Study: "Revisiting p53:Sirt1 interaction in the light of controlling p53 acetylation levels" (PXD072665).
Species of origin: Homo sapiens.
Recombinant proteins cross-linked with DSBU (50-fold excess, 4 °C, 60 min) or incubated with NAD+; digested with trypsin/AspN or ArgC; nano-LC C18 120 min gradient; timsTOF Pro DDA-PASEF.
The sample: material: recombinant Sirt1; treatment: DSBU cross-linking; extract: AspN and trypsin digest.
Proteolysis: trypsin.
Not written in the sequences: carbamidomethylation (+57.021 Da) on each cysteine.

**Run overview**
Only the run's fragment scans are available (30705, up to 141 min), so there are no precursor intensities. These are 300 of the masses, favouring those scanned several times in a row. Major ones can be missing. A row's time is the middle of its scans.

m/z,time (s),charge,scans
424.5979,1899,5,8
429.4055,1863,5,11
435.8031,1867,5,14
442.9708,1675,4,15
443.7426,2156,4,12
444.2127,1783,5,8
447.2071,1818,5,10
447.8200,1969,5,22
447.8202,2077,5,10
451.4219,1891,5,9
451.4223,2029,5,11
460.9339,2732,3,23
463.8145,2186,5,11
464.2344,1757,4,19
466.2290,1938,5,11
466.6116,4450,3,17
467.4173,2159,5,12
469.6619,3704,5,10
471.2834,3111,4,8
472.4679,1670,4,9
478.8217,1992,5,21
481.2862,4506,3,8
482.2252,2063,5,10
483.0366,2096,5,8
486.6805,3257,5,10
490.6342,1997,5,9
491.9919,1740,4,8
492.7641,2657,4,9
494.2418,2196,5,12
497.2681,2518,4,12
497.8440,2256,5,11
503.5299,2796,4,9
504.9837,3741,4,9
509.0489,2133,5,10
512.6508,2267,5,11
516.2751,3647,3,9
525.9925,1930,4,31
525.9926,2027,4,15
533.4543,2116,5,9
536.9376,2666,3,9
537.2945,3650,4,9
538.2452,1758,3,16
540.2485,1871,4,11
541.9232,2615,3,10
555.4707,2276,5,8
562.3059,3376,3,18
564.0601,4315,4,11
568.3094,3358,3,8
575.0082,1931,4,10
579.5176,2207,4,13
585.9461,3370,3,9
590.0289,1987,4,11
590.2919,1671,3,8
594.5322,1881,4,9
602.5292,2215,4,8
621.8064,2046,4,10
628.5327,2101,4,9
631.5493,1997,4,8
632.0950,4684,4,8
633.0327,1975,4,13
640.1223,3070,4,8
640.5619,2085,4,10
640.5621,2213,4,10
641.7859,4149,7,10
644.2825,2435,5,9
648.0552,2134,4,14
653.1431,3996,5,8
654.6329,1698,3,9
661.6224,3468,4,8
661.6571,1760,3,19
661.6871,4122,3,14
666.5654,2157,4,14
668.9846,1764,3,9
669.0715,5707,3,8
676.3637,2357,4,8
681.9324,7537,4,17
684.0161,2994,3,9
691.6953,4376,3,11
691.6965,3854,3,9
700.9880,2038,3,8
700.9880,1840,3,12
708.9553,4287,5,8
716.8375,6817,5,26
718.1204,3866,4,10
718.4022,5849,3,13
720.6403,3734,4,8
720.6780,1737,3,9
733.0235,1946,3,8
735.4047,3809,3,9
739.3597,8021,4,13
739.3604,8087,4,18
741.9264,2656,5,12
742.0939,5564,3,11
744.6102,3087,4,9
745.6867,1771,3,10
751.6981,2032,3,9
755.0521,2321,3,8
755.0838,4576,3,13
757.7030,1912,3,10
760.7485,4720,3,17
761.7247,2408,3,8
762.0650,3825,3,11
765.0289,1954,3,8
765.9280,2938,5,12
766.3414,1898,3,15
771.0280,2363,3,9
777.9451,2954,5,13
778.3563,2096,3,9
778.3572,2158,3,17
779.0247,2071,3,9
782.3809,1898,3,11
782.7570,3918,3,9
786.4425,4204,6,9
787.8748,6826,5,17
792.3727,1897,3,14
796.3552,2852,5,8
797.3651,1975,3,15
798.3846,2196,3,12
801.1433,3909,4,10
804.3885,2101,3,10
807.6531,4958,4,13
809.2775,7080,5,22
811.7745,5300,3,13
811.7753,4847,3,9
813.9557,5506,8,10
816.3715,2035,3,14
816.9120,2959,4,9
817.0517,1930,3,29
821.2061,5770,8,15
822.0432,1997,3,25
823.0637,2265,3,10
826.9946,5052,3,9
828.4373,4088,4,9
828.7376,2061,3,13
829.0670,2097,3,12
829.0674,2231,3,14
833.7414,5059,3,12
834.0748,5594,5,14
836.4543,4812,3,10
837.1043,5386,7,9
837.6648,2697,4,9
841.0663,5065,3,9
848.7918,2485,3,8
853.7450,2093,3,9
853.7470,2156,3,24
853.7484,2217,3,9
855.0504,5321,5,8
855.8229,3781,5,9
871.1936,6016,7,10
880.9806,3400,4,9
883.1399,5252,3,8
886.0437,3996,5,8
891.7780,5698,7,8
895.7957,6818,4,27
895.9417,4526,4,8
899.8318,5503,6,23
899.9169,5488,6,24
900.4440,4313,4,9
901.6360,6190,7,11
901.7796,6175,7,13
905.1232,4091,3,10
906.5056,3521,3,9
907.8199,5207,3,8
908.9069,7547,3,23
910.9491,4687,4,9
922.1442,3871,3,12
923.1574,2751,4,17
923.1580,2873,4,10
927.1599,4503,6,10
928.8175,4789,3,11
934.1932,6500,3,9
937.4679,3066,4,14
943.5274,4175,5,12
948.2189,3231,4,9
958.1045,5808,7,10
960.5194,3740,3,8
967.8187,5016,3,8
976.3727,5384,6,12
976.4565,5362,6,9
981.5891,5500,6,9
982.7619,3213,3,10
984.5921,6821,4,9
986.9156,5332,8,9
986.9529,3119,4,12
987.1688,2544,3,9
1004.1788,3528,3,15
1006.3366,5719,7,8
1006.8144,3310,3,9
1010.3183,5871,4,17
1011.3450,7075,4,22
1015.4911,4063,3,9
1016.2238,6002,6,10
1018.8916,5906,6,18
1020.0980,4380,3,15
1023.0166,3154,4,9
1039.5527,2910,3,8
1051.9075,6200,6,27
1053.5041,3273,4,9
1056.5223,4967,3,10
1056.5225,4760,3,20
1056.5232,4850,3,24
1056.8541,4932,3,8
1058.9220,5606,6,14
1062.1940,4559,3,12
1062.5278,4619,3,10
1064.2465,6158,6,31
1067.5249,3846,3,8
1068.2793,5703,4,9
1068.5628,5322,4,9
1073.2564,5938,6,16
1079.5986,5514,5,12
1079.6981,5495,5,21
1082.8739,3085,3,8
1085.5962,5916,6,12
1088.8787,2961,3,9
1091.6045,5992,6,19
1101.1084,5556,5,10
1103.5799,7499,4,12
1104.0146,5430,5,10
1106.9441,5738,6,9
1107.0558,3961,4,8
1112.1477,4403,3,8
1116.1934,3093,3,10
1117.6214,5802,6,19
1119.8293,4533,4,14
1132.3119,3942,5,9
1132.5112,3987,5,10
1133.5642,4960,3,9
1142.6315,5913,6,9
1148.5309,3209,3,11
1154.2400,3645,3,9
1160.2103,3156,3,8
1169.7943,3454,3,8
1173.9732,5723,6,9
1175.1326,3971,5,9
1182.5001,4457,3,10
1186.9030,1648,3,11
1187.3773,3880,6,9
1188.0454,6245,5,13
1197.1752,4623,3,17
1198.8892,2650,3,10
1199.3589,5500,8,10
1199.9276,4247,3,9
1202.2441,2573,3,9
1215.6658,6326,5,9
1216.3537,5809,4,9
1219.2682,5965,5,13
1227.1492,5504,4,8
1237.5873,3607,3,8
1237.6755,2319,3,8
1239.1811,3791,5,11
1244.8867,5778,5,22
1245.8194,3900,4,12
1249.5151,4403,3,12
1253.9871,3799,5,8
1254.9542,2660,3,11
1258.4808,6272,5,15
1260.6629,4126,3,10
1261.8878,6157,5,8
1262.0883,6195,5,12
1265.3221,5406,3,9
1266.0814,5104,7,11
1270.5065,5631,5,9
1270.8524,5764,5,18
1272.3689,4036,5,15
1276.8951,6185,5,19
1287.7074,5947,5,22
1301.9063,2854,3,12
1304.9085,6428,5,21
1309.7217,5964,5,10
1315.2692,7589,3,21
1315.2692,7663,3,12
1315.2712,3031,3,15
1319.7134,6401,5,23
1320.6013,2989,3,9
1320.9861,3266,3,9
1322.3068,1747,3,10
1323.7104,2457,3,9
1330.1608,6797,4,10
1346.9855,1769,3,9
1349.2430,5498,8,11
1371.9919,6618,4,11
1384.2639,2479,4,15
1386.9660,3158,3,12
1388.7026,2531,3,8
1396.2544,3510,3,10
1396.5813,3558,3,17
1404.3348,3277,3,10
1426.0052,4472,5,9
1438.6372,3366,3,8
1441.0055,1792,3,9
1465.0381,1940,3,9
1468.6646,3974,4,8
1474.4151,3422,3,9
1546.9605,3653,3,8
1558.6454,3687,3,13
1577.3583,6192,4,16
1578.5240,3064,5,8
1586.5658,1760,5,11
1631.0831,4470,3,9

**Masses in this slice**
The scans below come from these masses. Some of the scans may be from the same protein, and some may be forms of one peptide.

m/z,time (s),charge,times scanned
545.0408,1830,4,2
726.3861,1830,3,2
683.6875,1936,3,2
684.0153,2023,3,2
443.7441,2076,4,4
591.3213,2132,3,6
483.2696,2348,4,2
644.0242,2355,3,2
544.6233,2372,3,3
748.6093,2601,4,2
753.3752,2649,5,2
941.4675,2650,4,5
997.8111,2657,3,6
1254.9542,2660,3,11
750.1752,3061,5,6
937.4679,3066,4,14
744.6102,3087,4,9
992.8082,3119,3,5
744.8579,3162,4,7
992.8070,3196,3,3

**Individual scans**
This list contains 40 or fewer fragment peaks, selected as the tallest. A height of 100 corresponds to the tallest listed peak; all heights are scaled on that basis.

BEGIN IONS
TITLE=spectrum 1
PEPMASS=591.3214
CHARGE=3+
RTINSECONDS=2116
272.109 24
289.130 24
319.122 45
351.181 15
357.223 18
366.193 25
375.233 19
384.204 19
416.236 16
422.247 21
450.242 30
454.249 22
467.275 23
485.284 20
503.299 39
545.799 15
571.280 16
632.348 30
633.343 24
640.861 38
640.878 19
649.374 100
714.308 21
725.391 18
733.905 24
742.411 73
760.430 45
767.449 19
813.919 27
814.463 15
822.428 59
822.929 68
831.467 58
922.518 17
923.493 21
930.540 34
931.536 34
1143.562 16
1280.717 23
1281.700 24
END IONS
Rank 1: KCWPNRVAKEQISR
Chance of being right: 99%
Runners-up: n/a
Protein: NAD-dependent protein deacetylase sirtuin-1 (SIRT1, Q96EB6)
Annotation: 649.374: y11++; 742.411: y12++; 822.929: y13++ isotope; 822.428: y13++; 831.467: y7; 760.430: y6; 503.299: y4; 640.861: y11-NH3++; 931.536: y8 isotope; 930.540: y8; 632.348: y5; 813.919: y13-NH3++; 272.109: b2-NH3; 289.130: b2; 733.905: y12-NH3++; 467.275: PNRV internal; 1280.717: y11-NH3; 485.284: y4-H2O; 375.233: y3; 357.223: y3-H2O; 416.236: y7++

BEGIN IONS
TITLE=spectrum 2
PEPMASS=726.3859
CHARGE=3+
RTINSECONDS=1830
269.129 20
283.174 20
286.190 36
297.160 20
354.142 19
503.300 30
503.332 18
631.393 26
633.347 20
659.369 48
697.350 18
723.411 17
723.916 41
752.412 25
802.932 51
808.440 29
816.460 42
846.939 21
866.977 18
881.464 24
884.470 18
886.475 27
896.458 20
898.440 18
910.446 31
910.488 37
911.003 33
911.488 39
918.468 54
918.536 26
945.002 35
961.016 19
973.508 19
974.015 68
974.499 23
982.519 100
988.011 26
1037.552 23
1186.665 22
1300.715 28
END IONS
Rank 1: NVGSSTGEKNERTSVAGTVRK
Chance of being right: 90%
Runners-up: n/a
Protein: NAD-dependent protein deacetylase sirtuin-1 (SIRT1, Q96EB6)
Annotation: 982.519: y19++; 974.015: y19-NH3++; 659.369: y12++; 816.460: y15++; 910.488: y17++; 286.190: y2-NH3; 945.002: y18-H2O++; 1300.715: y12-NH3; 631.393: y6; 918.536: y9; 1186.665: y11-NH3; 973.508: y19-H2O++; 866.977: y16++; 503.332: y4; 723.411: y13++

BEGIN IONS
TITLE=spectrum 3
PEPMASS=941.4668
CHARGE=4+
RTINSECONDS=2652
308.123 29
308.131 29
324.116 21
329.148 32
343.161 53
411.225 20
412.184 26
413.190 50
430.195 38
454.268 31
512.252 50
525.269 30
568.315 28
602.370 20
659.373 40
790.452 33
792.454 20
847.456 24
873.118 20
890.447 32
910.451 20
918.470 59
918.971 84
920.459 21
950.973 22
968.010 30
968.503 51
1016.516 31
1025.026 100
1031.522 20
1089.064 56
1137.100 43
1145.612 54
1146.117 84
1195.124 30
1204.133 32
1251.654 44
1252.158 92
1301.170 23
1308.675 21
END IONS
Rank 1: NVESIAEQM[Oxidation]ENPDLKNVGSSTGEKNERTSVAGTVR
Chance of being right: 90%
Runners-up: n/a
Protein: NAD-dependent protein deacetylase sirtuin-1 (SIRT1, Q96EB6)
Annotation: 1025.026: y20++; 1252.158: y24++ isotope; 918.971: y18++ isotope; 1146.117: y22++ isotope; 918.470: y18++; 1089.064: y21++; 1145.612: y22++; 343.161: b3; 968.503: y19++ isotope; 1251.654: y24++; 1137.100: y22-NH3++; 659.373: y12++; 430.195: b4; 790.452: y8; 329.148: AEQ internal; 454.268: PDLK internal; 1016.516: y20-NH3++; 525.269: b5-H2O; 968.010: y19++; 568.315: PDLKN internal; 412.184: b4-H2O; 1308.675: y25++; 602.370: y6

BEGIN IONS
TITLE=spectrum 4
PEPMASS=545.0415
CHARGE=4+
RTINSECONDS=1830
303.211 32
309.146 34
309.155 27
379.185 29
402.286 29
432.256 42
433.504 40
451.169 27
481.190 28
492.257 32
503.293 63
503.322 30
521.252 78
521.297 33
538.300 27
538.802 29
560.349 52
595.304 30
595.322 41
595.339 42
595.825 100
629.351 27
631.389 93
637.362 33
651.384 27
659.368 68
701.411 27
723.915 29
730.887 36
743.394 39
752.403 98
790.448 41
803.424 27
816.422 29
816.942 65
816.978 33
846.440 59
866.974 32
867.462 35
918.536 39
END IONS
The same neutral mass as scan 2, at another charge and at about the same time. The peaks in common include scan 2's y4, y6, y9, y12++ and y16++.
Rank 1: NVGSSTGEKNERTSVAGTVRK
Chance of being right: 90%
Runners-up: n/a
Protein: NAD-dependent protein deacetylase sirtuin-1 (SIRT1, Q96EB6)
Annotation: 631.389: y6; 659.368: y12++; 560.349: y5; 918.536: y9; 866.974: y16++; 303.211: y2; 503.322: y4; 402.286: y3

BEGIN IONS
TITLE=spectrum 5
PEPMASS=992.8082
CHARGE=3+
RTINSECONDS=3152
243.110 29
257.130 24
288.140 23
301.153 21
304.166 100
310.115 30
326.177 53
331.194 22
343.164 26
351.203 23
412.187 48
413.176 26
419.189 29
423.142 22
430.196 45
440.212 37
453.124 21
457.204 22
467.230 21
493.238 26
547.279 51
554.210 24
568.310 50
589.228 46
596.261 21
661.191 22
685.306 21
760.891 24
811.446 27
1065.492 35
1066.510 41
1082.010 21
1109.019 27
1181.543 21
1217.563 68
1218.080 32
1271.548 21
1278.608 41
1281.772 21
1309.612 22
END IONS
Rank 1: NVESIAEQMENPDLKNVGSSTGEKN[Deamidated]ER
Chance of being right: 90%
Runners-up: n/a
Protein: NAD-dependent protein deacetylase sirtuin-1 (SIRT1, Q96EB6)
Annotation: 304.166: y2; 1217.563: y22++; 547.279: y4; 568.310: PDLKN internal; 412.187: b4-H2O; 430.196: b4; 1278.608: y12; 1065.492: y10; 419.189: y3; 1109.019: y20-NH3++; 413.176: b4-NH3; 343.164: b3

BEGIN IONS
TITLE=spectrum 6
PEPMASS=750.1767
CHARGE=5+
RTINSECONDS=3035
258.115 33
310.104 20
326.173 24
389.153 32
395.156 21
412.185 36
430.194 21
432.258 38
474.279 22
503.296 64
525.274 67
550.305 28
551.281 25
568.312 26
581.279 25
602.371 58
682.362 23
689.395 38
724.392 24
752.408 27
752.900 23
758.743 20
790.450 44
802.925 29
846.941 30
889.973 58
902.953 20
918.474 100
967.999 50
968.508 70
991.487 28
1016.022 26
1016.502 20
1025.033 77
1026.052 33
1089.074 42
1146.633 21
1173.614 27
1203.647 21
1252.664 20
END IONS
Compared with scan 3, the neutral mass is about 15.99 Da lighter. Shared peaks include that scan's b4, y6, y8, y18++, y19++, y20++ and y21++.
Rank 1: NVESIAEQMENPDLKNVGSSTGEKNERTSVAGTVR
Chance of being right: 90%
Runners-up: n/a
Protein: NAD-dependent protein deacetylase sirtuin-1 (SIRT1, Q96EB6)
Annotation: 918.474: y18++; 1025.033: y20++; 968.508: y19++ isotope; 525.274: b5-H2O; 503.296: y5; 602.371: y6; 889.973: y17++; 967.999: y19++; 790.450: y8; 1089.074: y21++; 432.258: y4; 689.395: y7; 412.185: b4-H2O; 389.153: EQM internal; 802.925: y15++; 752.408: y14++; 568.312: PDLKN internal; 1016.022: y20-H2O++; 326.173: PDL internal; 430.194: b4; 1016.502: y20-NH3++

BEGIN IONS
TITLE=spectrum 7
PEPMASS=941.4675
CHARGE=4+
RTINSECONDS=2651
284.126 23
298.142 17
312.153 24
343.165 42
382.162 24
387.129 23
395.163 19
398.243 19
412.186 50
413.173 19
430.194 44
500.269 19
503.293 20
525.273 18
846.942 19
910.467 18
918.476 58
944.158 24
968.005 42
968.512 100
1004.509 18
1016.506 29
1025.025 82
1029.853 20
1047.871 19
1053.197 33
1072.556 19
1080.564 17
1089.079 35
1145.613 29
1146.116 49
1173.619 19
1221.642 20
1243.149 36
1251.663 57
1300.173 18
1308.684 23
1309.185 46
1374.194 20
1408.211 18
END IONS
Same precursor as scan 3 and at about the same time. The peaks in common include scan 3's b4, y18++, y19++, y20++, y21++, y22++, y24++ and y25++.
Rank 1: NVESIAEQM[Oxidation]ENPDLKNVGSSTGEKNERTSVAGTVR
Chance of being right: 90%
Runners-up: n/a
Protein: NAD-dependent protein deacetylase sirtuin-1 (SIRT1, Q96EB6)
Annotation: 1025.025: y20++; 918.476: y18++; 1251.663: y24++; 412.186: b4-H2O; 1146.116: y22++ isotope; 1309.185: y25++ isotope; 430.194: b4; 968.005: y19++; 343.165: b3; 1243.149: y24-NH3++; 1089.079: y21++; 1016.506: y20-NH3++; 1145.613: y22++; 1308.684: y25++; 503.293: y5; 413.173: b4-NH3; 525.273: b5-H2O; 1300.173: y25-NH3++; 1080.564: y21-NH3++

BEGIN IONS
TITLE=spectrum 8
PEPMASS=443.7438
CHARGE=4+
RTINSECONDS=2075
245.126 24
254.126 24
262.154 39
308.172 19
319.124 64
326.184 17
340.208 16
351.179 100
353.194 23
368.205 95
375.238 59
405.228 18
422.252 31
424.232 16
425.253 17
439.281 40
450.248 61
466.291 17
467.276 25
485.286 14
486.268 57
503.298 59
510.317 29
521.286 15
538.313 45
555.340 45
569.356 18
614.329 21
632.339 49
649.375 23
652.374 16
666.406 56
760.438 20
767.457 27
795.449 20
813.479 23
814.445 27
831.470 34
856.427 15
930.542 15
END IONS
The same neutral mass as scan 1, at another charge. Shared peaks include that scan's y3, y4, y5, y6, y7, y8 and y11++.
Rank 1: KCWPNRVAKEQISR
Chance of being right: 99%
Runners-up: n/a
Protein: NAD-dependent protein deacetylase sirtuin-1 (SIRT1, Q96EB6)
Annotation: 368.205: PNR internal; 503.298: y4; 375.238: y3; 486.268: y4-NH3; 666.406: PNRVAK internal; 632.339: y5; 538.313: PNRVA internal; 262.154: y2; 831.470: y7; 814.445: y7-NH3; 467.276: PNRV internal; 245.126: y2-NH3; 649.375: y11++; 614.329: y5-H2O; 760.438: y6; 930.542: y8; 485.286: y4-H2O

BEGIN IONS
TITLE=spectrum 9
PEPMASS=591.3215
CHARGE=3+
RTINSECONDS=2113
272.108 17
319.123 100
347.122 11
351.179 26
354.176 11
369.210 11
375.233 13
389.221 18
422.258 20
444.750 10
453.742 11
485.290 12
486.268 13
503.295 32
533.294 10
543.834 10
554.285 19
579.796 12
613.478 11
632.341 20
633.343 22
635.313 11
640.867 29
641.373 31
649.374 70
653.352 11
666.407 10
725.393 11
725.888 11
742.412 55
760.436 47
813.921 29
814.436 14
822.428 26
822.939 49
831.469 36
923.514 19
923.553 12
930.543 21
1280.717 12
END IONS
Same precursor as scan 1 and at about the same time. The peaks in common include that scan's y4, y5, y6, y7, y8, y11++, y12++ and y13++.
Rank 1: KCWPNRVAKEQISR
Chance of being right: 99%
Runners-up: n/a
Protein: NAD-dependent protein deacetylase sirtuin-1 (SIRT1, Q96EB6)
Annotation: 649.374: y11++; 742.412: y12++; 760.436: y6; 831.469: y7; 503.295: y4; 641.373: y11-NH3++ isotope; 813.921: y13-NH3++; 640.867: y11-NH3++; 822.428: y13++; 930.543: y8; 632.341: y5; 554.285: WPNR internal; 272.108: b2-NH3; 814.436: y7-NH3; 375.233: y3; 486.268: y4-NH3; 485.290: y4-H2O; 1280.717: y11-NH3; 666.407: PNRVAK internal

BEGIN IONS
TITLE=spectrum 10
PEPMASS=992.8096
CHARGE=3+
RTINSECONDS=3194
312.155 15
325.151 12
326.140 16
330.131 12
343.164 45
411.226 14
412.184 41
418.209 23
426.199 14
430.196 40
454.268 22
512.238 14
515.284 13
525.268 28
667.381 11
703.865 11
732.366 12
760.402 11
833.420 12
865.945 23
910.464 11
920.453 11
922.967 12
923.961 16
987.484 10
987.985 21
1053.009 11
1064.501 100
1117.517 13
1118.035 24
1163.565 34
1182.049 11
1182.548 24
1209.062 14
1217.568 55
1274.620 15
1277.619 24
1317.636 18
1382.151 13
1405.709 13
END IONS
Same precursor as scan 5. A modification may sit on another residue here, which would move the fragments between the two sites. Shared peaks include that scan's b3, b4 and y22++.
Rank 1: NVESIAEQ[Deamidated]MENPDLKNVGSSTGEKNER
Chance of being right: 98%
Runners-up: n/a
Protein: NAD-dependent protein deacetylase sirtuin-1 (SIRT1, Q96EB6)
Annotation: 1064.501: y10; 1217.568: y22++; 343.164: b3; 412.184: b4-H2O; 430.196: b4; 1163.565: y11; 525.268: b5-H2O; 1277.619: y12; 1182.548: y21++ isotope; 865.945: y16++; 418.209: y3; 454.268: PDLK internal; 987.985: y18++ isotope; 1317.636: y24++; 326.140: b3-NH3; 1209.062: y22-NH3++; 1117.517: y20++; 1382.151: y25++; 1405.709: y13; 330.131: AEQ[Deamidated] internal; 922.967: y17++; 732.366: y6; 833.420: y7; 325.151: b3-H2O; 1182.049: y21++; 1053.009: y19++; 667.381: PDLKNV internal; 920.453: y8; 987.484: y18++

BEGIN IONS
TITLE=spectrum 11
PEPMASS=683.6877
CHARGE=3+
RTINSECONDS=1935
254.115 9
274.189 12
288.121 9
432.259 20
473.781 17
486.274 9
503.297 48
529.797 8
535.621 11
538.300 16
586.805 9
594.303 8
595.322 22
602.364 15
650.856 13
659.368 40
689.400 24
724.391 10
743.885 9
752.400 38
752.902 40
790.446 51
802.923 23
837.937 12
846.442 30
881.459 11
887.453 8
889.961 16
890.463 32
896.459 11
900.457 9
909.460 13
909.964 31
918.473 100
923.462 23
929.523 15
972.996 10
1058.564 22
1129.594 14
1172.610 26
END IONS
Compared with scan 2, this peptide measures about 128.09 Da lighter. Moved by the same mass, divided by the ion's charge: that scan's y6 to 503.297 (y5 here), y9 to 790.446 (y8 here), y12++ to 595.322 (y11++ here), y13++ to 659.368 (y12++ here), y15++ to 752.400 (y14++ here).
Rank 1: NVGSSTGEKNERTSVAGTVR
Chance of being right: 99%
Runners-up: n/a
Protein: NAD-dependent protein deacetylase sirtuin-1 (SIRT1, Q96EB6)
Annotation: 918.473: y18++; 790.446: y8; 503.297: y5; 659.368: y12++; 752.902: y14++ isotope; 752.400: y14++; 890.463: y17++ isotope; 909.964: y18-NH3++; 846.442: y16++; 1172.610: y11-NH3; 689.400: y7; 802.923: y15++; 595.322: y11++; 1058.564: y10-NH3; 432.259: y4; 473.781: y9++; 889.961: y17++; 538.300: y10++; 929.523: y9-NH3; 602.364: y6; 909.460: y18-H2O++; 650.856: y12-NH3++; 274.189: y2; 837.937: y16-NH3++; 743.885: y14-NH3++; 486.274: y5-NH3; 288.121: TGE internal; 254.115: b3-NH3; 586.805: y11-NH3++

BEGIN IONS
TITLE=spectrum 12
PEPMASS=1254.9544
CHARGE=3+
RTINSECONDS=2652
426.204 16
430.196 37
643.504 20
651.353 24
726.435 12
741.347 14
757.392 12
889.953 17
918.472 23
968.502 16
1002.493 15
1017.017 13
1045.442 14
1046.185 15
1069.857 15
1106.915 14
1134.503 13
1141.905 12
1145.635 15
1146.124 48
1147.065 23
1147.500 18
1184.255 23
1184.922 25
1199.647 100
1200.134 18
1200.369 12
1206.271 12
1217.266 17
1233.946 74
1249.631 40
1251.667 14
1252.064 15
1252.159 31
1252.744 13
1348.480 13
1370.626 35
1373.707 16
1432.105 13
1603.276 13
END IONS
The same neutral mass as scan 7, in a different charge state and at about the same time. Shared peaks include scan 7's b4, y18++ and y24++.
Rank 1: NVESIAEQM[Oxidation]ENPDLKNVGSSTGEKNERTSVAGTVR
Chance of being right: 60%
Runners-up: n/a
Protein: NAD-dependent protein deacetylase sirtuin-1 (SIRT1, Q96EB6), if the peptide is right
Annotation: 430.196: b4; 1252.159: y24++ isotope; 918.472: y18++; 1147.500: b10; 889.953: y17++; 1251.667: y24++

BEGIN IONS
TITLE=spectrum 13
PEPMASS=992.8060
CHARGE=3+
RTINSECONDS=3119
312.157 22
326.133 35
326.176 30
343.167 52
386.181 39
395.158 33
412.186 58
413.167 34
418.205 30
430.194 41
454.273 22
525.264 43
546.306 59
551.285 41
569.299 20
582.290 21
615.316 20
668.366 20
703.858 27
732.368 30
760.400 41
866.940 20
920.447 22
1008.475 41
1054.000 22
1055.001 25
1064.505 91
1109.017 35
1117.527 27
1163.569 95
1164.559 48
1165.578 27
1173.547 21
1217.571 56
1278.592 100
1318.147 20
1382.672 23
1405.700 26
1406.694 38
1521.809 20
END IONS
The same precursor as scan 5. A modification may sit on another residue here, which would move the fragments between the two sites. Recurring here: that scan's b3, b4, y12 and y22++.
Rank 1: NVESIAEQMENPDLKN[Deamidated]VGSSTGEKNER
Chance of being right: 98%
Runners-up: n/a
Protein: NAD-dependent protein deacetylase sirtuin-1 (SIRT1, Q96EB6)
Annotation: 1278.592: y12; 1163.569: y11; 1064.505: y10; 546.306: y4; 412.186: b4-H2O; 1217.571: y22++; 343.167: b3; 525.264: b5-H2O; 760.400: y14++; 430.194: b4; 1406.694: y13; 1109.017: y20-NH3++; 326.133: b3-NH3; 413.167: b4-NH3; 732.368: y6; 418.205: y3; 1117.527: y20++; 703.858: y13++; 920.447: y8; 1173.547: y21-NH3++; 582.290: y11++; 668.366: PDLKN[Deamidated]V internal; 569.299: PDLKN[Deamidated] internal

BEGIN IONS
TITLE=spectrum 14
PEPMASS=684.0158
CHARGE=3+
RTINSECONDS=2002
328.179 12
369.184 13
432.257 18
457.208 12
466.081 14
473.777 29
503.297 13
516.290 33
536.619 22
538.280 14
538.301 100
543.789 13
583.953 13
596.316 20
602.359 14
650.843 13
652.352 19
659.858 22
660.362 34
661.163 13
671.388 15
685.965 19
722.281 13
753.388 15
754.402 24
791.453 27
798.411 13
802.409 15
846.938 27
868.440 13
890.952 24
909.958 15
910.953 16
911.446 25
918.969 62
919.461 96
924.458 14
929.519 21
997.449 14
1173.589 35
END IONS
Relative to scan 11, the neutral mass is about 0.98 Da heavier. Shared peaks include scan 11's y4, y5, y6, y9++ and y10++. Moved by the same mass, divided by the ion's charge: that scan's y12++ to 659.858, y16++ to 846.938, y18++ to 918.969.
Rank 1: NVGSSTGEKN[Deamidated]ERTSVAGTVR
Chance of being right: 90%
Runners-up: n/a
Protein: NAD-dependent protein deacetylase sirtuin-1 (SIRT1, Q96EB6)
Annotation: 538.301: y10++; 918.969: y18++; 1173.589: y11-NH3; 660.362: y12++ isotope; 473.777: y9++; 846.938: y16++; 659.858: y12++; 929.519: y9-NH3; 432.257: y4; 671.388: y7-H2O; 909.958: y18-H2O++; 602.359: y6; 650.843: y12-H2O++; 503.297: y5

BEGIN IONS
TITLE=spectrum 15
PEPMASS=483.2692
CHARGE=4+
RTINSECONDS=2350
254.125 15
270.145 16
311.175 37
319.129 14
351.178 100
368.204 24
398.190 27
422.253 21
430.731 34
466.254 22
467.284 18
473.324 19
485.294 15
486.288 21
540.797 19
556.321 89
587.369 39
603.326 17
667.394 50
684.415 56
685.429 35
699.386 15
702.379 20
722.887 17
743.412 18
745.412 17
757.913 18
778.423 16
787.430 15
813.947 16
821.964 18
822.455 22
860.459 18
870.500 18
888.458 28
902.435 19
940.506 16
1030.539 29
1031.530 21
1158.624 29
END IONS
Rank 1: TSVAGTVRKCWPNRVAK
Chance of being right: 99%
Runners-up: n/a
Protein: NAD-dependent protein deacetylase sirtuin-1 (SIRT1, Q96EB6)
Annotation: 684.415: y6; 667.394: y6-NH3; 587.369: y5; 1158.624: y9; 1030.539: y8; 368.204: PNR internal; 473.324: y4; 821.964: y14++; 870.500: y7; 757.913: y12++; 270.145: b3-H2O

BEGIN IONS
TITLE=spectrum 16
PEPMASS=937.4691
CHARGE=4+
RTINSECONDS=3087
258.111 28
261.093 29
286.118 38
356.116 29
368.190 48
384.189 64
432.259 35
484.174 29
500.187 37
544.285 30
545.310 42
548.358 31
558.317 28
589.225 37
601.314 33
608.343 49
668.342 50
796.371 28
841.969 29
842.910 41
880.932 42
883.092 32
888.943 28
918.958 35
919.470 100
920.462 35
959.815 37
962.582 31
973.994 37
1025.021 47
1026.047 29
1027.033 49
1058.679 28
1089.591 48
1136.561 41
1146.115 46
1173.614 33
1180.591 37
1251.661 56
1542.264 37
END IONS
Rank 1: NVESIAEQMENPDLKNVGSSTGEKNERTSVAGTVR
Chance of being right: 60%
Runners-up: n/a
Protein: NAD-dependent protein deacetylase sirtuin-1 (SIRT1, Q96EB6), if the peptide is right
Annotation: 1251.661: y24++; 1025.021: y20++; 880.932: y17-H2O++; 432.259: y4

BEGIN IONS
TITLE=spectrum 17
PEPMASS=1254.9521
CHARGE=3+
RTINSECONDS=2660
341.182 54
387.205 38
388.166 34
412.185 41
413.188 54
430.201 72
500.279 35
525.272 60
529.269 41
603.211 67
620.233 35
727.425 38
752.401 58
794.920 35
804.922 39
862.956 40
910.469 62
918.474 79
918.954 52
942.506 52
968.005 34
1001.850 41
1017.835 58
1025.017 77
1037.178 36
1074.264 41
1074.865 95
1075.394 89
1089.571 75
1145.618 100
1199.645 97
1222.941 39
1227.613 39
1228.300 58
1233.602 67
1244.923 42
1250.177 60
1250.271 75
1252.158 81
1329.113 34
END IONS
Same neutral mass as scan 3, in a different charge state and at about the same time. Shared peaks include scan 3's b4, y18++, y19++, y20++ and y22++.
Rank 1: NVESIAEQM[Oxidation]ENPDLKNVGSSTGEKNERTSVAGTVR
Chance of being right: 60%
Runners-up: n/a
Protein: NAD-dependent protein deacetylase sirtuin-1 (SIRT1, Q96EB6), if the peptide is right
Annotation: 1145.618: y22++; 918.474: y18++; 1025.017: y20++; 430.201: b4; 525.272: b5-H2O; 752.401: y14++; 412.185: b4-H2O; 968.005: y19++

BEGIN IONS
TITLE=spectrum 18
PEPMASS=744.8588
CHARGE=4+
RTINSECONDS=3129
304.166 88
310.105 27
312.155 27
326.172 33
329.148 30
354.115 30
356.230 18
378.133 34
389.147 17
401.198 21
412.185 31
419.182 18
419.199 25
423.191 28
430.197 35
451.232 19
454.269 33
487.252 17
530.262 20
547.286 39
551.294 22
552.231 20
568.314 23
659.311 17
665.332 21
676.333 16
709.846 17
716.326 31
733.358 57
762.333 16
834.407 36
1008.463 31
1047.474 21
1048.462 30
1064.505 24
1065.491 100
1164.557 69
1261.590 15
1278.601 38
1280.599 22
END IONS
Same neutral mass as scan 5, at another charge and at about the same time. Recurring here: that scan's b4, y2, y3, y4, y10 and y12.
Rank 1: NVESIAEQMENPDLKNVGSSTGEKN[Deamidated]ER
Chance of being right: 80%
Runners-up: n/a
Protein: NAD-dependent protein deacetylase sirtuin-1 (SIRT1, Q96EB6), if the peptide is right
Annotation: 1065.491: y10; 304.166: y2; 1164.557: y11; 733.358: y6; 547.286: y4; 1278.601: y12; 834.407: y7; 430.197: b4; 326.172: PDL internal; 454.269: PDLK internal; 412.185: b4-H2O; 1008.463: y9; 716.326: y6-NH3; 329.148: AEQ internal; 1048.462: y10-NH3; 568.314: PDLKN internal; 1047.474: y10-H2O; 530.262: y4-NH3; 356.230: LKN internal; 419.182: y3; 659.311: y5-NH3; 676.333: y5; 1261.590: y12-NH3

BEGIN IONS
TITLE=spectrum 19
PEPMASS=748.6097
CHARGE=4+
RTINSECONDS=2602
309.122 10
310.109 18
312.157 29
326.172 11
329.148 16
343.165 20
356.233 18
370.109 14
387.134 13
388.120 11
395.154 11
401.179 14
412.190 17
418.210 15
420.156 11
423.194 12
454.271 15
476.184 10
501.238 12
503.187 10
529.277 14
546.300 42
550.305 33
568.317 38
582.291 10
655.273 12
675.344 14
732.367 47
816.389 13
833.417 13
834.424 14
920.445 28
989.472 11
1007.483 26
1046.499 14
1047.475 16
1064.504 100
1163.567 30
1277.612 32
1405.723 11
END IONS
Against scan 10, the neutral mass is about 15.00 Da heavier. The peaks in common include scan 10's y3, y6, y7, y8, y10, y11, y12 and y13.
Rank 1: NVESIAEQM[Oxidation]ENPDLKNVGSSTGEKNER
Chance of being right: 90%
Runners-up: n/a
Protein: NAD-dependent protein deacetylase sirtuin-1 (SIRT1, Q96EB6)
Annotation: 1064.504: y10; 732.367: y6; 546.300: y4; 568.317: PDLKN internal; 1277.612: y12; 1163.567: y11; 920.445: y8; 1007.483: y9; 343.165: b3; 356.233: LKN internal; 412.190: b4-H2O; 1047.475: y10-NH3; 329.148: AEQ internal; 454.271: PDLK internal; 418.210: y3; 1046.499: y10-H2O; 529.277: y4-NH3; 675.344: y5; 401.179: y3-NH3; 833.417: y7; 816.389: y7-NH3; 989.472: y9-H2O; 326.172: PDL internal; 1405.723: y13; 476.184: AEQM[Oxidation] internal; 582.291: y11++

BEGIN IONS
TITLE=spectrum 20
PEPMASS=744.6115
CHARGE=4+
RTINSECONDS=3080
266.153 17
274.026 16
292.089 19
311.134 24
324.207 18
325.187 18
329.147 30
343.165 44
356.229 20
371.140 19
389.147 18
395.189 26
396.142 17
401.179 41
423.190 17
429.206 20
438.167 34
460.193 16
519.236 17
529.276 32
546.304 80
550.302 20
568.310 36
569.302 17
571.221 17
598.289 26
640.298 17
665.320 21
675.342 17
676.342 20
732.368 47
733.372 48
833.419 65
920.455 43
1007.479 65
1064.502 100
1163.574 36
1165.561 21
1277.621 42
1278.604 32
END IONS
Against scan 13, this peptide measures about 0.98 Da lighter. Recurring here: that scan's b3, y4, y6, y8, y10 and y11. Shifted by that mass: scan 13's y12 to 1277.621.
Rank 1: NVESIAEQMENPDLKNVGSSTGEKNER
Chance of being right: 90%
Runners-up: n/a
Protein: NAD-dependent protein deacetylase sirtuin-1 (SIRT1, Q96EB6)
Annotation: 1064.502: y10; 546.304: y4; 833.419: y7; 1007.479: y9; 732.368: y6; 343.165: b3; 920.455: y8; 1277.621: y12; 401.179: y3-NH3; 568.310: PDLKN internal; 1163.574: y11; 529.276: y4-NH3; 329.147: AEQ internal; 675.342: y5; 460.193: AEQM internal

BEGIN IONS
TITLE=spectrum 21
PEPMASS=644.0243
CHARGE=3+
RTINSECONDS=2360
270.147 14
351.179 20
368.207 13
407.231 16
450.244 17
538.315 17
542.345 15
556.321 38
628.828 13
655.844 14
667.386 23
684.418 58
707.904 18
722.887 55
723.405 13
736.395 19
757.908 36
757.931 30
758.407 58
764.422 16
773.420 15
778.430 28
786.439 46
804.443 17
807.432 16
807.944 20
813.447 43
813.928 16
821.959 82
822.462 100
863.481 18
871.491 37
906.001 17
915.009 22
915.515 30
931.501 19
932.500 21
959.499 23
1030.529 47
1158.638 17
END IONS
Same neutral mass as scan 15, at another charge and at about the same time. The peaks in common include that scan's y6, y8, y9 and y14++.
Rank 1: TSVAGTVRKCWPNRVAK
Chance of being right: 99%
Runners-up: n/a
Protein: NAD-dependent protein deacetylase sirtuin-1 (SIRT1, Q96EB6)
Annotation: 822.462: y14++ isotope; 821.959: y14++; 684.418: y6; 1030.529: y8; 786.439: y13++; 813.447: y14-NH3++; 871.491: y15++; 757.931: y12++; 915.515: y16++ isotope; 667.386: y6-NH3; 915.009: y16++; 538.315: PNRVA internal; 906.001: y16-H2O++; 1158.638: y9; 807.432: b14++; 270.147: b3-H2O; 368.207: PNR internal

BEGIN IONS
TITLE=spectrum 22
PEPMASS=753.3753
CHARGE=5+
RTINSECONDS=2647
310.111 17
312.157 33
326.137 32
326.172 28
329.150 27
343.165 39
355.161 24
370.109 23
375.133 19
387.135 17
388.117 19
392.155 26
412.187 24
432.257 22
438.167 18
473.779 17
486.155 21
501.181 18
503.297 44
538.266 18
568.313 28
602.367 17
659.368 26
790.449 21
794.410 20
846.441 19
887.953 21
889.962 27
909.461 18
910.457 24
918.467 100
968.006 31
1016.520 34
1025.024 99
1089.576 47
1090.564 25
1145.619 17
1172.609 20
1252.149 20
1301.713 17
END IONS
The same neutral mass as scan 7, at another charge and at about the same time. Recurring here: that scan's b3, y5, y18++, y19++, y20++ and y22++.
Rank 1: NVESIAEQM[Oxidation]ENPDLKNVGSSTGEKNERTSVAGTVR
Chance of being right: 90%
Runners-up: n/a
Protein: NAD-dependent protein deacetylase sirtuin-1 (SIRT1, Q96EB6)
Annotation: 918.467: y18++; 1025.024: y20++; 503.297: y5; 343.165: b3; 1016.520: y20-NH3++; 326.137: b3-NH3; 968.006: y19++; 326.172: PDL internal; 568.313: PDLKN internal; 889.962: y17++; 329.150: AEQ internal; 659.368: y12++; 412.187: b4-H2O; 432.257: y4; 790.449: y8; 1172.609: y11-NH3; 794.410: y15-NH3++; 846.441: y16++; 909.461: y18-H2O++; 473.779: y9++; 602.367: y6; 1145.619: y22++

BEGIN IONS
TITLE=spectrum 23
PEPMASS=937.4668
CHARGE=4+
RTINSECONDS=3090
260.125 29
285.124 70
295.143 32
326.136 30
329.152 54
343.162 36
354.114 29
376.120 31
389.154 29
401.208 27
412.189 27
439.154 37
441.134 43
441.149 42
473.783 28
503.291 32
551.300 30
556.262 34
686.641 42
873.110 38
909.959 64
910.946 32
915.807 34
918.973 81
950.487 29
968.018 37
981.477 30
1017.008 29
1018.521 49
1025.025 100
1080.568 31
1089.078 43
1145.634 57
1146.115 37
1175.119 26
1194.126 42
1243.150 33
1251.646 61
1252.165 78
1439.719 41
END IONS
The same neutral mass as scan 6, at another charge. Shared peaks include that scan's y5, y19++, y20++ and y21++.
Rank 1: NVESIAEQMENPDLKNVGSSTGEKNERTSVAGTVR
Chance of being right: 60%
Runners-up: n/a
Protein: NAD-dependent protein deacetylase sirtuin-1 (SIRT1, Q96EB6), if the peptide is right
Annotation: 1025.025: y20++; 909.959: y18-NH3++; 1251.646: y24++; 1145.634: y22++; 1089.078: y21++; 1194.126: y23-H2O++; 968.018: y19++; 343.162: b3; 915.807: y26+++; 1243.150: y24-NH3++; 503.291: y5; 1080.568: y21-NH3++; 326.136: b3-NH3; 389.154: EQM internal; 473.783: y9++; 401.208: ESIA internal; 412.189: b4-H2O

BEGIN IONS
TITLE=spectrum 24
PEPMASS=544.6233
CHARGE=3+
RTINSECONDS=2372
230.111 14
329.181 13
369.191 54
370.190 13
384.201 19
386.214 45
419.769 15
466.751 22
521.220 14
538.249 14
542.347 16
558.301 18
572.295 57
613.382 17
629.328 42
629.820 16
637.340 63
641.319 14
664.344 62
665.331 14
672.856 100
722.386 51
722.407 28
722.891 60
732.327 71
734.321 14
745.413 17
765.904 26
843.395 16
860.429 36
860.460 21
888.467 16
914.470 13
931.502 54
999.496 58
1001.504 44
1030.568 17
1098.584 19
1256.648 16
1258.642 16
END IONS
Against scan 15, the neutral mass is about 298.20 Da lighter. Shifted by that mass, divided by the ion's charge: scan 15's y6 to 386.214 (y3 here), y7 to 572.295 (y4 here), y8 to 732.327 (y5 here), y9 to 860.429 (y6 here), y14++ to 672.856 (y11++ here).
Rank 1: TSVAGTVRKCWPNR
Chance of being right: 99%
Runners-up: n/a
Protein: NAD-dependent protein deacetylase sirtuin-1 (SIRT1, Q96EB6)
Annotation: 672.856: y11++; 732.327: y5; 637.340: y10++; 664.344: y11-NH3++; 722.891: y12++ isotope; 999.496: y7-NH3; 572.295: y4; 369.191: y3-NH3; 722.386: y12++; 386.214: y3; 860.429: y6; 765.904: y13++; 1098.584: y8-NH3; 558.301: y8++; 1256.648: y10-NH3; 843.395: y6-NH3; 329.181: VAGT internal

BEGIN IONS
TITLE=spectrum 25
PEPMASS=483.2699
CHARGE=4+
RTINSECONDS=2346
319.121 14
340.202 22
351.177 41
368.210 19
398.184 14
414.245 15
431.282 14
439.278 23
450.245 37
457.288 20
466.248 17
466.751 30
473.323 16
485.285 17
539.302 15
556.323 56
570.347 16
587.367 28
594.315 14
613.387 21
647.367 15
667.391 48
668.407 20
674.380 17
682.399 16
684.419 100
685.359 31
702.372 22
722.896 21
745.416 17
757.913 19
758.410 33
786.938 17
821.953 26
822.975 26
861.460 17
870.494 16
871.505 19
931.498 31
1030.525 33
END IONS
Same neutral mass as scan 21, in a different charge state and at about the same time. Shared peaks include that scan's y6, y8 and y14++.
Rank 1: TSVAGTVRKCWPNRVAK
Chance of being right: 90%
Runners-up: n/a
Protein: NAD-dependent protein deacetylase sirtuin-1 (SIRT1, Q96EB6)
Annotation: 684.419: y6; 667.391: y6-NH3; 1030.525: y8; 758.410: y12++ isotope; 587.367: y5; 821.953: y14++; 757.913: y12++; 570.347: y5-NH3; 870.494: y7; 473.323: y4; 414.245: GTVR internal; 398.184: WPN internal

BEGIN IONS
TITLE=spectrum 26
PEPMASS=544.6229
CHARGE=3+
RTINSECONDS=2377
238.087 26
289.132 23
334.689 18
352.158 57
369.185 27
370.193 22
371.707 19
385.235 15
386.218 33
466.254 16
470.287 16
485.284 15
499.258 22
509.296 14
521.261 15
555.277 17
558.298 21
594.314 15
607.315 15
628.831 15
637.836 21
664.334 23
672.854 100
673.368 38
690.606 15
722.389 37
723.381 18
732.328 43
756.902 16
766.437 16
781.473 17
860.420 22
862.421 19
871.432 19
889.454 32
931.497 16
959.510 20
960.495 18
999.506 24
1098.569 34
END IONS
Same precursor as scan 24 and at about the same time. Shared peaks include scan 24's y3, y5, y6, y8++, y11++ and y12++.
Rank 1: TSVAGTVRKCWPNR
Chance of being right: 90%
Runners-up: n/a
Protein: NAD-dependent protein deacetylase sirtuin-1 (SIRT1, Q96EB6)
Annotation: 672.854: y11++; 732.328: y5; 722.389: y12++; 1098.569: y8-NH3; 386.218: y3; 369.185: y3-NH3; 999.506: y7-NH3; 664.334: y11-NH3++; 289.132: KC internal; 860.420: y6; 499.258: b6-H2O; 558.298: y8++; 756.902: y13-H2O++

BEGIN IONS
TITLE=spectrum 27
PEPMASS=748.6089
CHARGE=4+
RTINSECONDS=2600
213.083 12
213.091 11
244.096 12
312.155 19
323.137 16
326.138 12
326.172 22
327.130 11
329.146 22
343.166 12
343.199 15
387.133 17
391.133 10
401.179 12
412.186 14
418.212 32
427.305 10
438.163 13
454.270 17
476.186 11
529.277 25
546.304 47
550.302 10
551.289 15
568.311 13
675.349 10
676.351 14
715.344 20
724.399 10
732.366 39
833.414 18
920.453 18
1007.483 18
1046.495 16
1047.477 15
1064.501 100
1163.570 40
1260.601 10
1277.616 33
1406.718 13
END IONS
The same precursor as scan 19 and at about the same time. Shared peaks include scan 19's y5, y6, y7, y8, y9, y10, y11 and y12.
Rank 1: NVESIAEQM[Oxidation]ENPDLKNVGSSTGEKNER
Chance of being right: 90%
Runners-up: n/a
Protein: NAD-dependent protein deacetylase sirtuin-1 (SIRT1, Q96EB6)
Annotation: 1064.501: y10; 546.304: y4; 1163.570: y11; 732.366: y6; 1277.616: y12; 418.212: y3; 529.277: y4-NH3; 326.172: PDL internal; 329.146: AEQ internal; 715.344: y6-NH3; 920.453: y8; 833.414: y7; 1007.483: y9; 454.270: PDLK internal; 1046.495: y10-H2O; 1047.477: y10-NH3; 412.186: b4-H2O; 568.311: PDLKN internal; 326.138: b3-NH3; 244.096: EN internal; 401.179: y3-NH3; 343.166: b3; 476.186: AEQM[Oxidation] internal; 213.091: PD internal; 1260.601: y12-NH3; 391.133: M[Oxidation]EN internal; 675.349: y5

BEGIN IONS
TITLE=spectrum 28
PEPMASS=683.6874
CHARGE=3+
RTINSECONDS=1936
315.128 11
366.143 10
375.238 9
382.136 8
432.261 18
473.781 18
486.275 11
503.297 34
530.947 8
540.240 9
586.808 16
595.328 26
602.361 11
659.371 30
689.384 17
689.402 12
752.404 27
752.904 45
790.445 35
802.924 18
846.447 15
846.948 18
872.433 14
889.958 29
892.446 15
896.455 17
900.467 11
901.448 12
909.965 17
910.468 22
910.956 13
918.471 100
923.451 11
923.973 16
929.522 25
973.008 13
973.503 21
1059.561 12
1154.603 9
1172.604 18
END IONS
The same precursor as scan 11 and at about the same time. The peaks in common include scan 11's y9++, y11++, y12++, y14++, y15++, y16++, y17++ and y18++.
Rank 1: NVGSSTGEKNERTSVAGTVR
Chance of being right: 99%
Runners-up: n/a
Protein: NAD-dependent protein deacetylase sirtuin-1 (SIRT1, Q96EB6)
Annotation: 918.471: y18++; 752.904: y14++ isotope; 790.445: y8; 503.297: y5; 659.371: y12++; 889.958: y17++; 752.404: y14++; 595.328: y11++; 929.522: y9-NH3; 910.468: y18-NH3++ isotope; 802.924: y15++; 432.261: y4; 1172.604: y11-NH3; 473.781: y9++; 846.948: y16++ isotope; 909.965: y18-NH3++; 586.808: y11-NH3++; 846.447: y16++; 689.402: y7; 486.275: y5-NH3; 602.361: y6; 375.238: y3

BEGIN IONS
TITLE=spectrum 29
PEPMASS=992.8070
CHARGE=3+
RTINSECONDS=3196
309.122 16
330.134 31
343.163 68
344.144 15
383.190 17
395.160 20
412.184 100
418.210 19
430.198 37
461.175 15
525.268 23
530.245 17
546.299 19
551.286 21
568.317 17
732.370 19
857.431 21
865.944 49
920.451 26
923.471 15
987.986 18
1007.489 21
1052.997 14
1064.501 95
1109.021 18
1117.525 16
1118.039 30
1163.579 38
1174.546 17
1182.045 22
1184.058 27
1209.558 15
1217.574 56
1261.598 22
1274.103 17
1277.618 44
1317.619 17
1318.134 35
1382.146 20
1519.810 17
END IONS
Same precursor as scan 13. A modification may sit on another residue here, which would move the fragments between the two sites. Recurring here: scan 13's y3, y4, y6, y8, y10, y11, y20++ and y22++.
Rank 1: NVESIAEQMEN[Deamidated]PDLKNVGSSTGEKNER
Chance of being right: 80%
Runners-up: NVESIAEQ[Deamidated]MENPDLKNVGSSTGEKNER - 20%
Protein: NAD-dependent protein deacetylase sirtuin-1 (SIRT1, Q96EB6)
Annotation, assuming the first: 412.184: b4-H2O; 1064.501: y10; 343.163: b3; 1217.574: y22++; 865.944: y16++; 1277.618: y12; 1163.579: y11; 430.198: b4; 920.451: y8; 525.268: b5-H2O; 1182.045: y21++; 1007.489: y9; 857.431: y16-NH3++; 1382.146: y25++; 418.210: y3; 546.299: y4; 732.370: y6; 1109.021: y20-NH3++; 987.986: y18++; 1317.619: y24++; 1274.103: y23++; 568.317: PDLKN internal; 1117.525: y20++; 923.471: y17++

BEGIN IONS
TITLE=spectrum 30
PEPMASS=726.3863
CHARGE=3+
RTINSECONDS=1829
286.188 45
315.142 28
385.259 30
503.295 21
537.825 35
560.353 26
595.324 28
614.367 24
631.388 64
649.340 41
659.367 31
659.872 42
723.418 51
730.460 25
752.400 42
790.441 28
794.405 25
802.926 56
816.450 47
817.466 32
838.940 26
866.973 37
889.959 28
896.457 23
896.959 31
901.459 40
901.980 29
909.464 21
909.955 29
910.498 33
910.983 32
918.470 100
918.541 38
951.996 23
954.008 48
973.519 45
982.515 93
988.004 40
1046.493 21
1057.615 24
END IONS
The same neutral mass as scan 4, in a different charge state and at about the same time. Shared peaks include that scan's y5, y6, y9, y12++ and y16++.
Rank 1: NVGSSTGEKNERTSVAGTVRK
Chance of being right: 99%
Runners-up: n/a
Protein: NAD-dependent protein deacetylase sirtuin-1 (SIRT1, Q96EB6)
Annotation: 982.515: y19++; 631.388: y6; 723.418: y13++; 954.008: y18++; 816.450: y15++; 286.188: y2-NH3; 973.519: y19-H2O++; 659.872: y12++ isotope; 918.541: y9; 866.973: y16++; 537.825: y10++; 910.498: y17++; 659.367: y12++; 385.259: y3-NH3; 901.980: y17-NH3++; 560.353: y5; 730.460: y7; 1057.615: y10-NH3; 614.367: y6-NH3

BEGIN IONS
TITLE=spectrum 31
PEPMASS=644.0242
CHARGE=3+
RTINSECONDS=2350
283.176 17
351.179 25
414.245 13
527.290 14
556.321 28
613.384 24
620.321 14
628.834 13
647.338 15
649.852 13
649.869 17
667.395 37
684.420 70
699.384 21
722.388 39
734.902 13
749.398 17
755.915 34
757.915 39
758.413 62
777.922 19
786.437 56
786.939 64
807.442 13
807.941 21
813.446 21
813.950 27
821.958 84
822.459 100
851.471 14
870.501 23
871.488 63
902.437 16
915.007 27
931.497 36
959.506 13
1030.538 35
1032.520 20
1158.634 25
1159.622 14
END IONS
Same neutral mass as scan 25, at another charge and at about the same time. Recurring here: scan 25's y6, y7, y8 and y14++.
Rank 1: TSVAGTVRKCWPNRVAK
Chance of being right: 99%
Runners-up: n/a
Protein: NAD-dependent protein deacetylase sirtuin-1 (SIRT1, Q96EB6)
Annotation: 822.459: y14++ isotope; 821.958: y14++; 684.420: y6; 786.939: y13++ isotope; 871.488: y15++; 786.437: y13++; 667.395: y6-NH3; 1030.538: y8; 915.007: y16++; 813.950: y14-NH3++ isotope; 1158.634: y9; 870.501: y7; 813.446: y14-NH3++; 777.922: y13-NH3++

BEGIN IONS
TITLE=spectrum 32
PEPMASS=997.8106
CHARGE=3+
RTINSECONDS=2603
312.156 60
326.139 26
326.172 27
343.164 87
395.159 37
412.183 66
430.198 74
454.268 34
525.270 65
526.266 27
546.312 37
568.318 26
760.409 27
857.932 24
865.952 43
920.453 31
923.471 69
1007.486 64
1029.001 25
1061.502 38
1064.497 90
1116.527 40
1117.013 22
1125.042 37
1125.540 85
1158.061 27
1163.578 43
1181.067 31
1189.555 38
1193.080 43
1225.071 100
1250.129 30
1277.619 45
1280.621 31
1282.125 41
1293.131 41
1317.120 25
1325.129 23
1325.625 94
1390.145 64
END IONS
Same neutral mass as scan 19, in a different charge state and at about the same time. The peaks in common include scan 19's b3, y4, y8, y9, y10, y11 and y12.
Rank 1: NVESIAEQM[Oxidation]ENPDLKNVGSSTGEKNER
Chance of being right: 90%
Runners-up: n/a
Protein: NAD-dependent protein deacetylase sirtuin-1 (SIRT1, Q96EB6)
Annotation: 1225.071: y22++; 1064.497: y10; 343.164: b3; 1125.540: y20++ isotope; 430.198: b4; 412.183: b4-H2O; 525.270: b5-H2O; 1007.486: y9; 1277.619: y12; 1193.080: y22-CH4SO++; 865.952: y16++; 1163.578: y11; 1293.131: y24-CH4SO++; 1116.527: y20-NH3++; 1189.555: y21++; 546.312: y4; 1125.042: y20++; 454.268: PDLK internal; 1181.067: y21-NH3++; 920.453: y8; 526.266: b5-NH3; 326.172: PDL internal; 568.318: PDLKN internal; 326.139: b3-NH3; 1325.129: y24++

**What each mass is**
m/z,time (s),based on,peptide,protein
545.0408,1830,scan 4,NVGSSTGEKNERTSVAGTVRK,SIRT1
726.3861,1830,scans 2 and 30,NVGSSTGEKNERTSVAGTVRK,SIRT1
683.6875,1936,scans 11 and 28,NVGSSTGEKNERTSVAGTVR,SIRT1
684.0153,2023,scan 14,NVGSSTGEKN[Deamidated]ERTSVAGTVR,SIRT1
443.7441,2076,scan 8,KCWPNRVAKEQISR,SIRT1
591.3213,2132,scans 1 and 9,KCWPNRVAKEQISR,SIRT1
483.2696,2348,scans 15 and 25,TSVAGTVRKCWPNRVAK,SIRT1
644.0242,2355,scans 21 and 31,TSVAGTVRKCWPNRVAK,SIRT1
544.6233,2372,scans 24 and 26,TSVAGTVRKCWPNR,SIRT1
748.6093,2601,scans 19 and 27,NVESIAEQM[Oxidation]ENPDLKNVGSSTGEKNER,SIRT1
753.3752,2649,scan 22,NVESIAEQM[Oxidation]ENPDLKNVGSSTGEKNERTSVAGTVR,SIRT1
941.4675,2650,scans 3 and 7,NVESIAEQM[Oxidation]ENPDLKNVGSSTGEKNERTSVAGTVR,SIRT1
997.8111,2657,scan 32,NVESIAEQM[Oxidation]ENPDLKNVGSSTGEKNER,SIRT1
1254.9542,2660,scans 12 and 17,NVESIAEQM[Oxidation]ENPDLKNVGSSTGEKNERTSVAGTVR (uncertain),"SIRT1, if the peptide is right"
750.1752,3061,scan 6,NVESIAEQMENPDLKNVGSSTGEKNERTSVAGTVR,SIRT1
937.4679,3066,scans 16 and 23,NVESIAEQMENPDLKNVGSSTGEKNERTSVAGTVR (uncertain),"SIRT1, if the peptide is right"
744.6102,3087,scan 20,NVESIAEQMENPDLKNVGSSTGEKNER,SIRT1
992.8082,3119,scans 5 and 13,NVESIAEQMENPDLKN[Deamidated]VGSSTGEKNER,SIRT1
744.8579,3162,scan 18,NVESIAEQMENPDLKNVGSSTGEKN[Deamidated]ER (uncertain),"SIRT1, if the peptide is right"
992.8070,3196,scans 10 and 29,NVESIAEQ[Deamidated]MENPDLKNVGSSTGEKNER,SIRT1

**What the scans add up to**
- Scans 1, 2, 3, 4, 5, 6, 7, 8, 9, 10, 11, 13, 14, 15, 19, 20, 21, 22, 24, 25, 26, 27, 28, 29, 30, 31 and 32: 7 peptides of NAD-dependent protein deacetylase sirtuin-1 (SIRT1, Q96EB6). These scans cover residues 587-635 of its 747 residues. Scans 12, 16, 17, 18 and 23 may belong here too.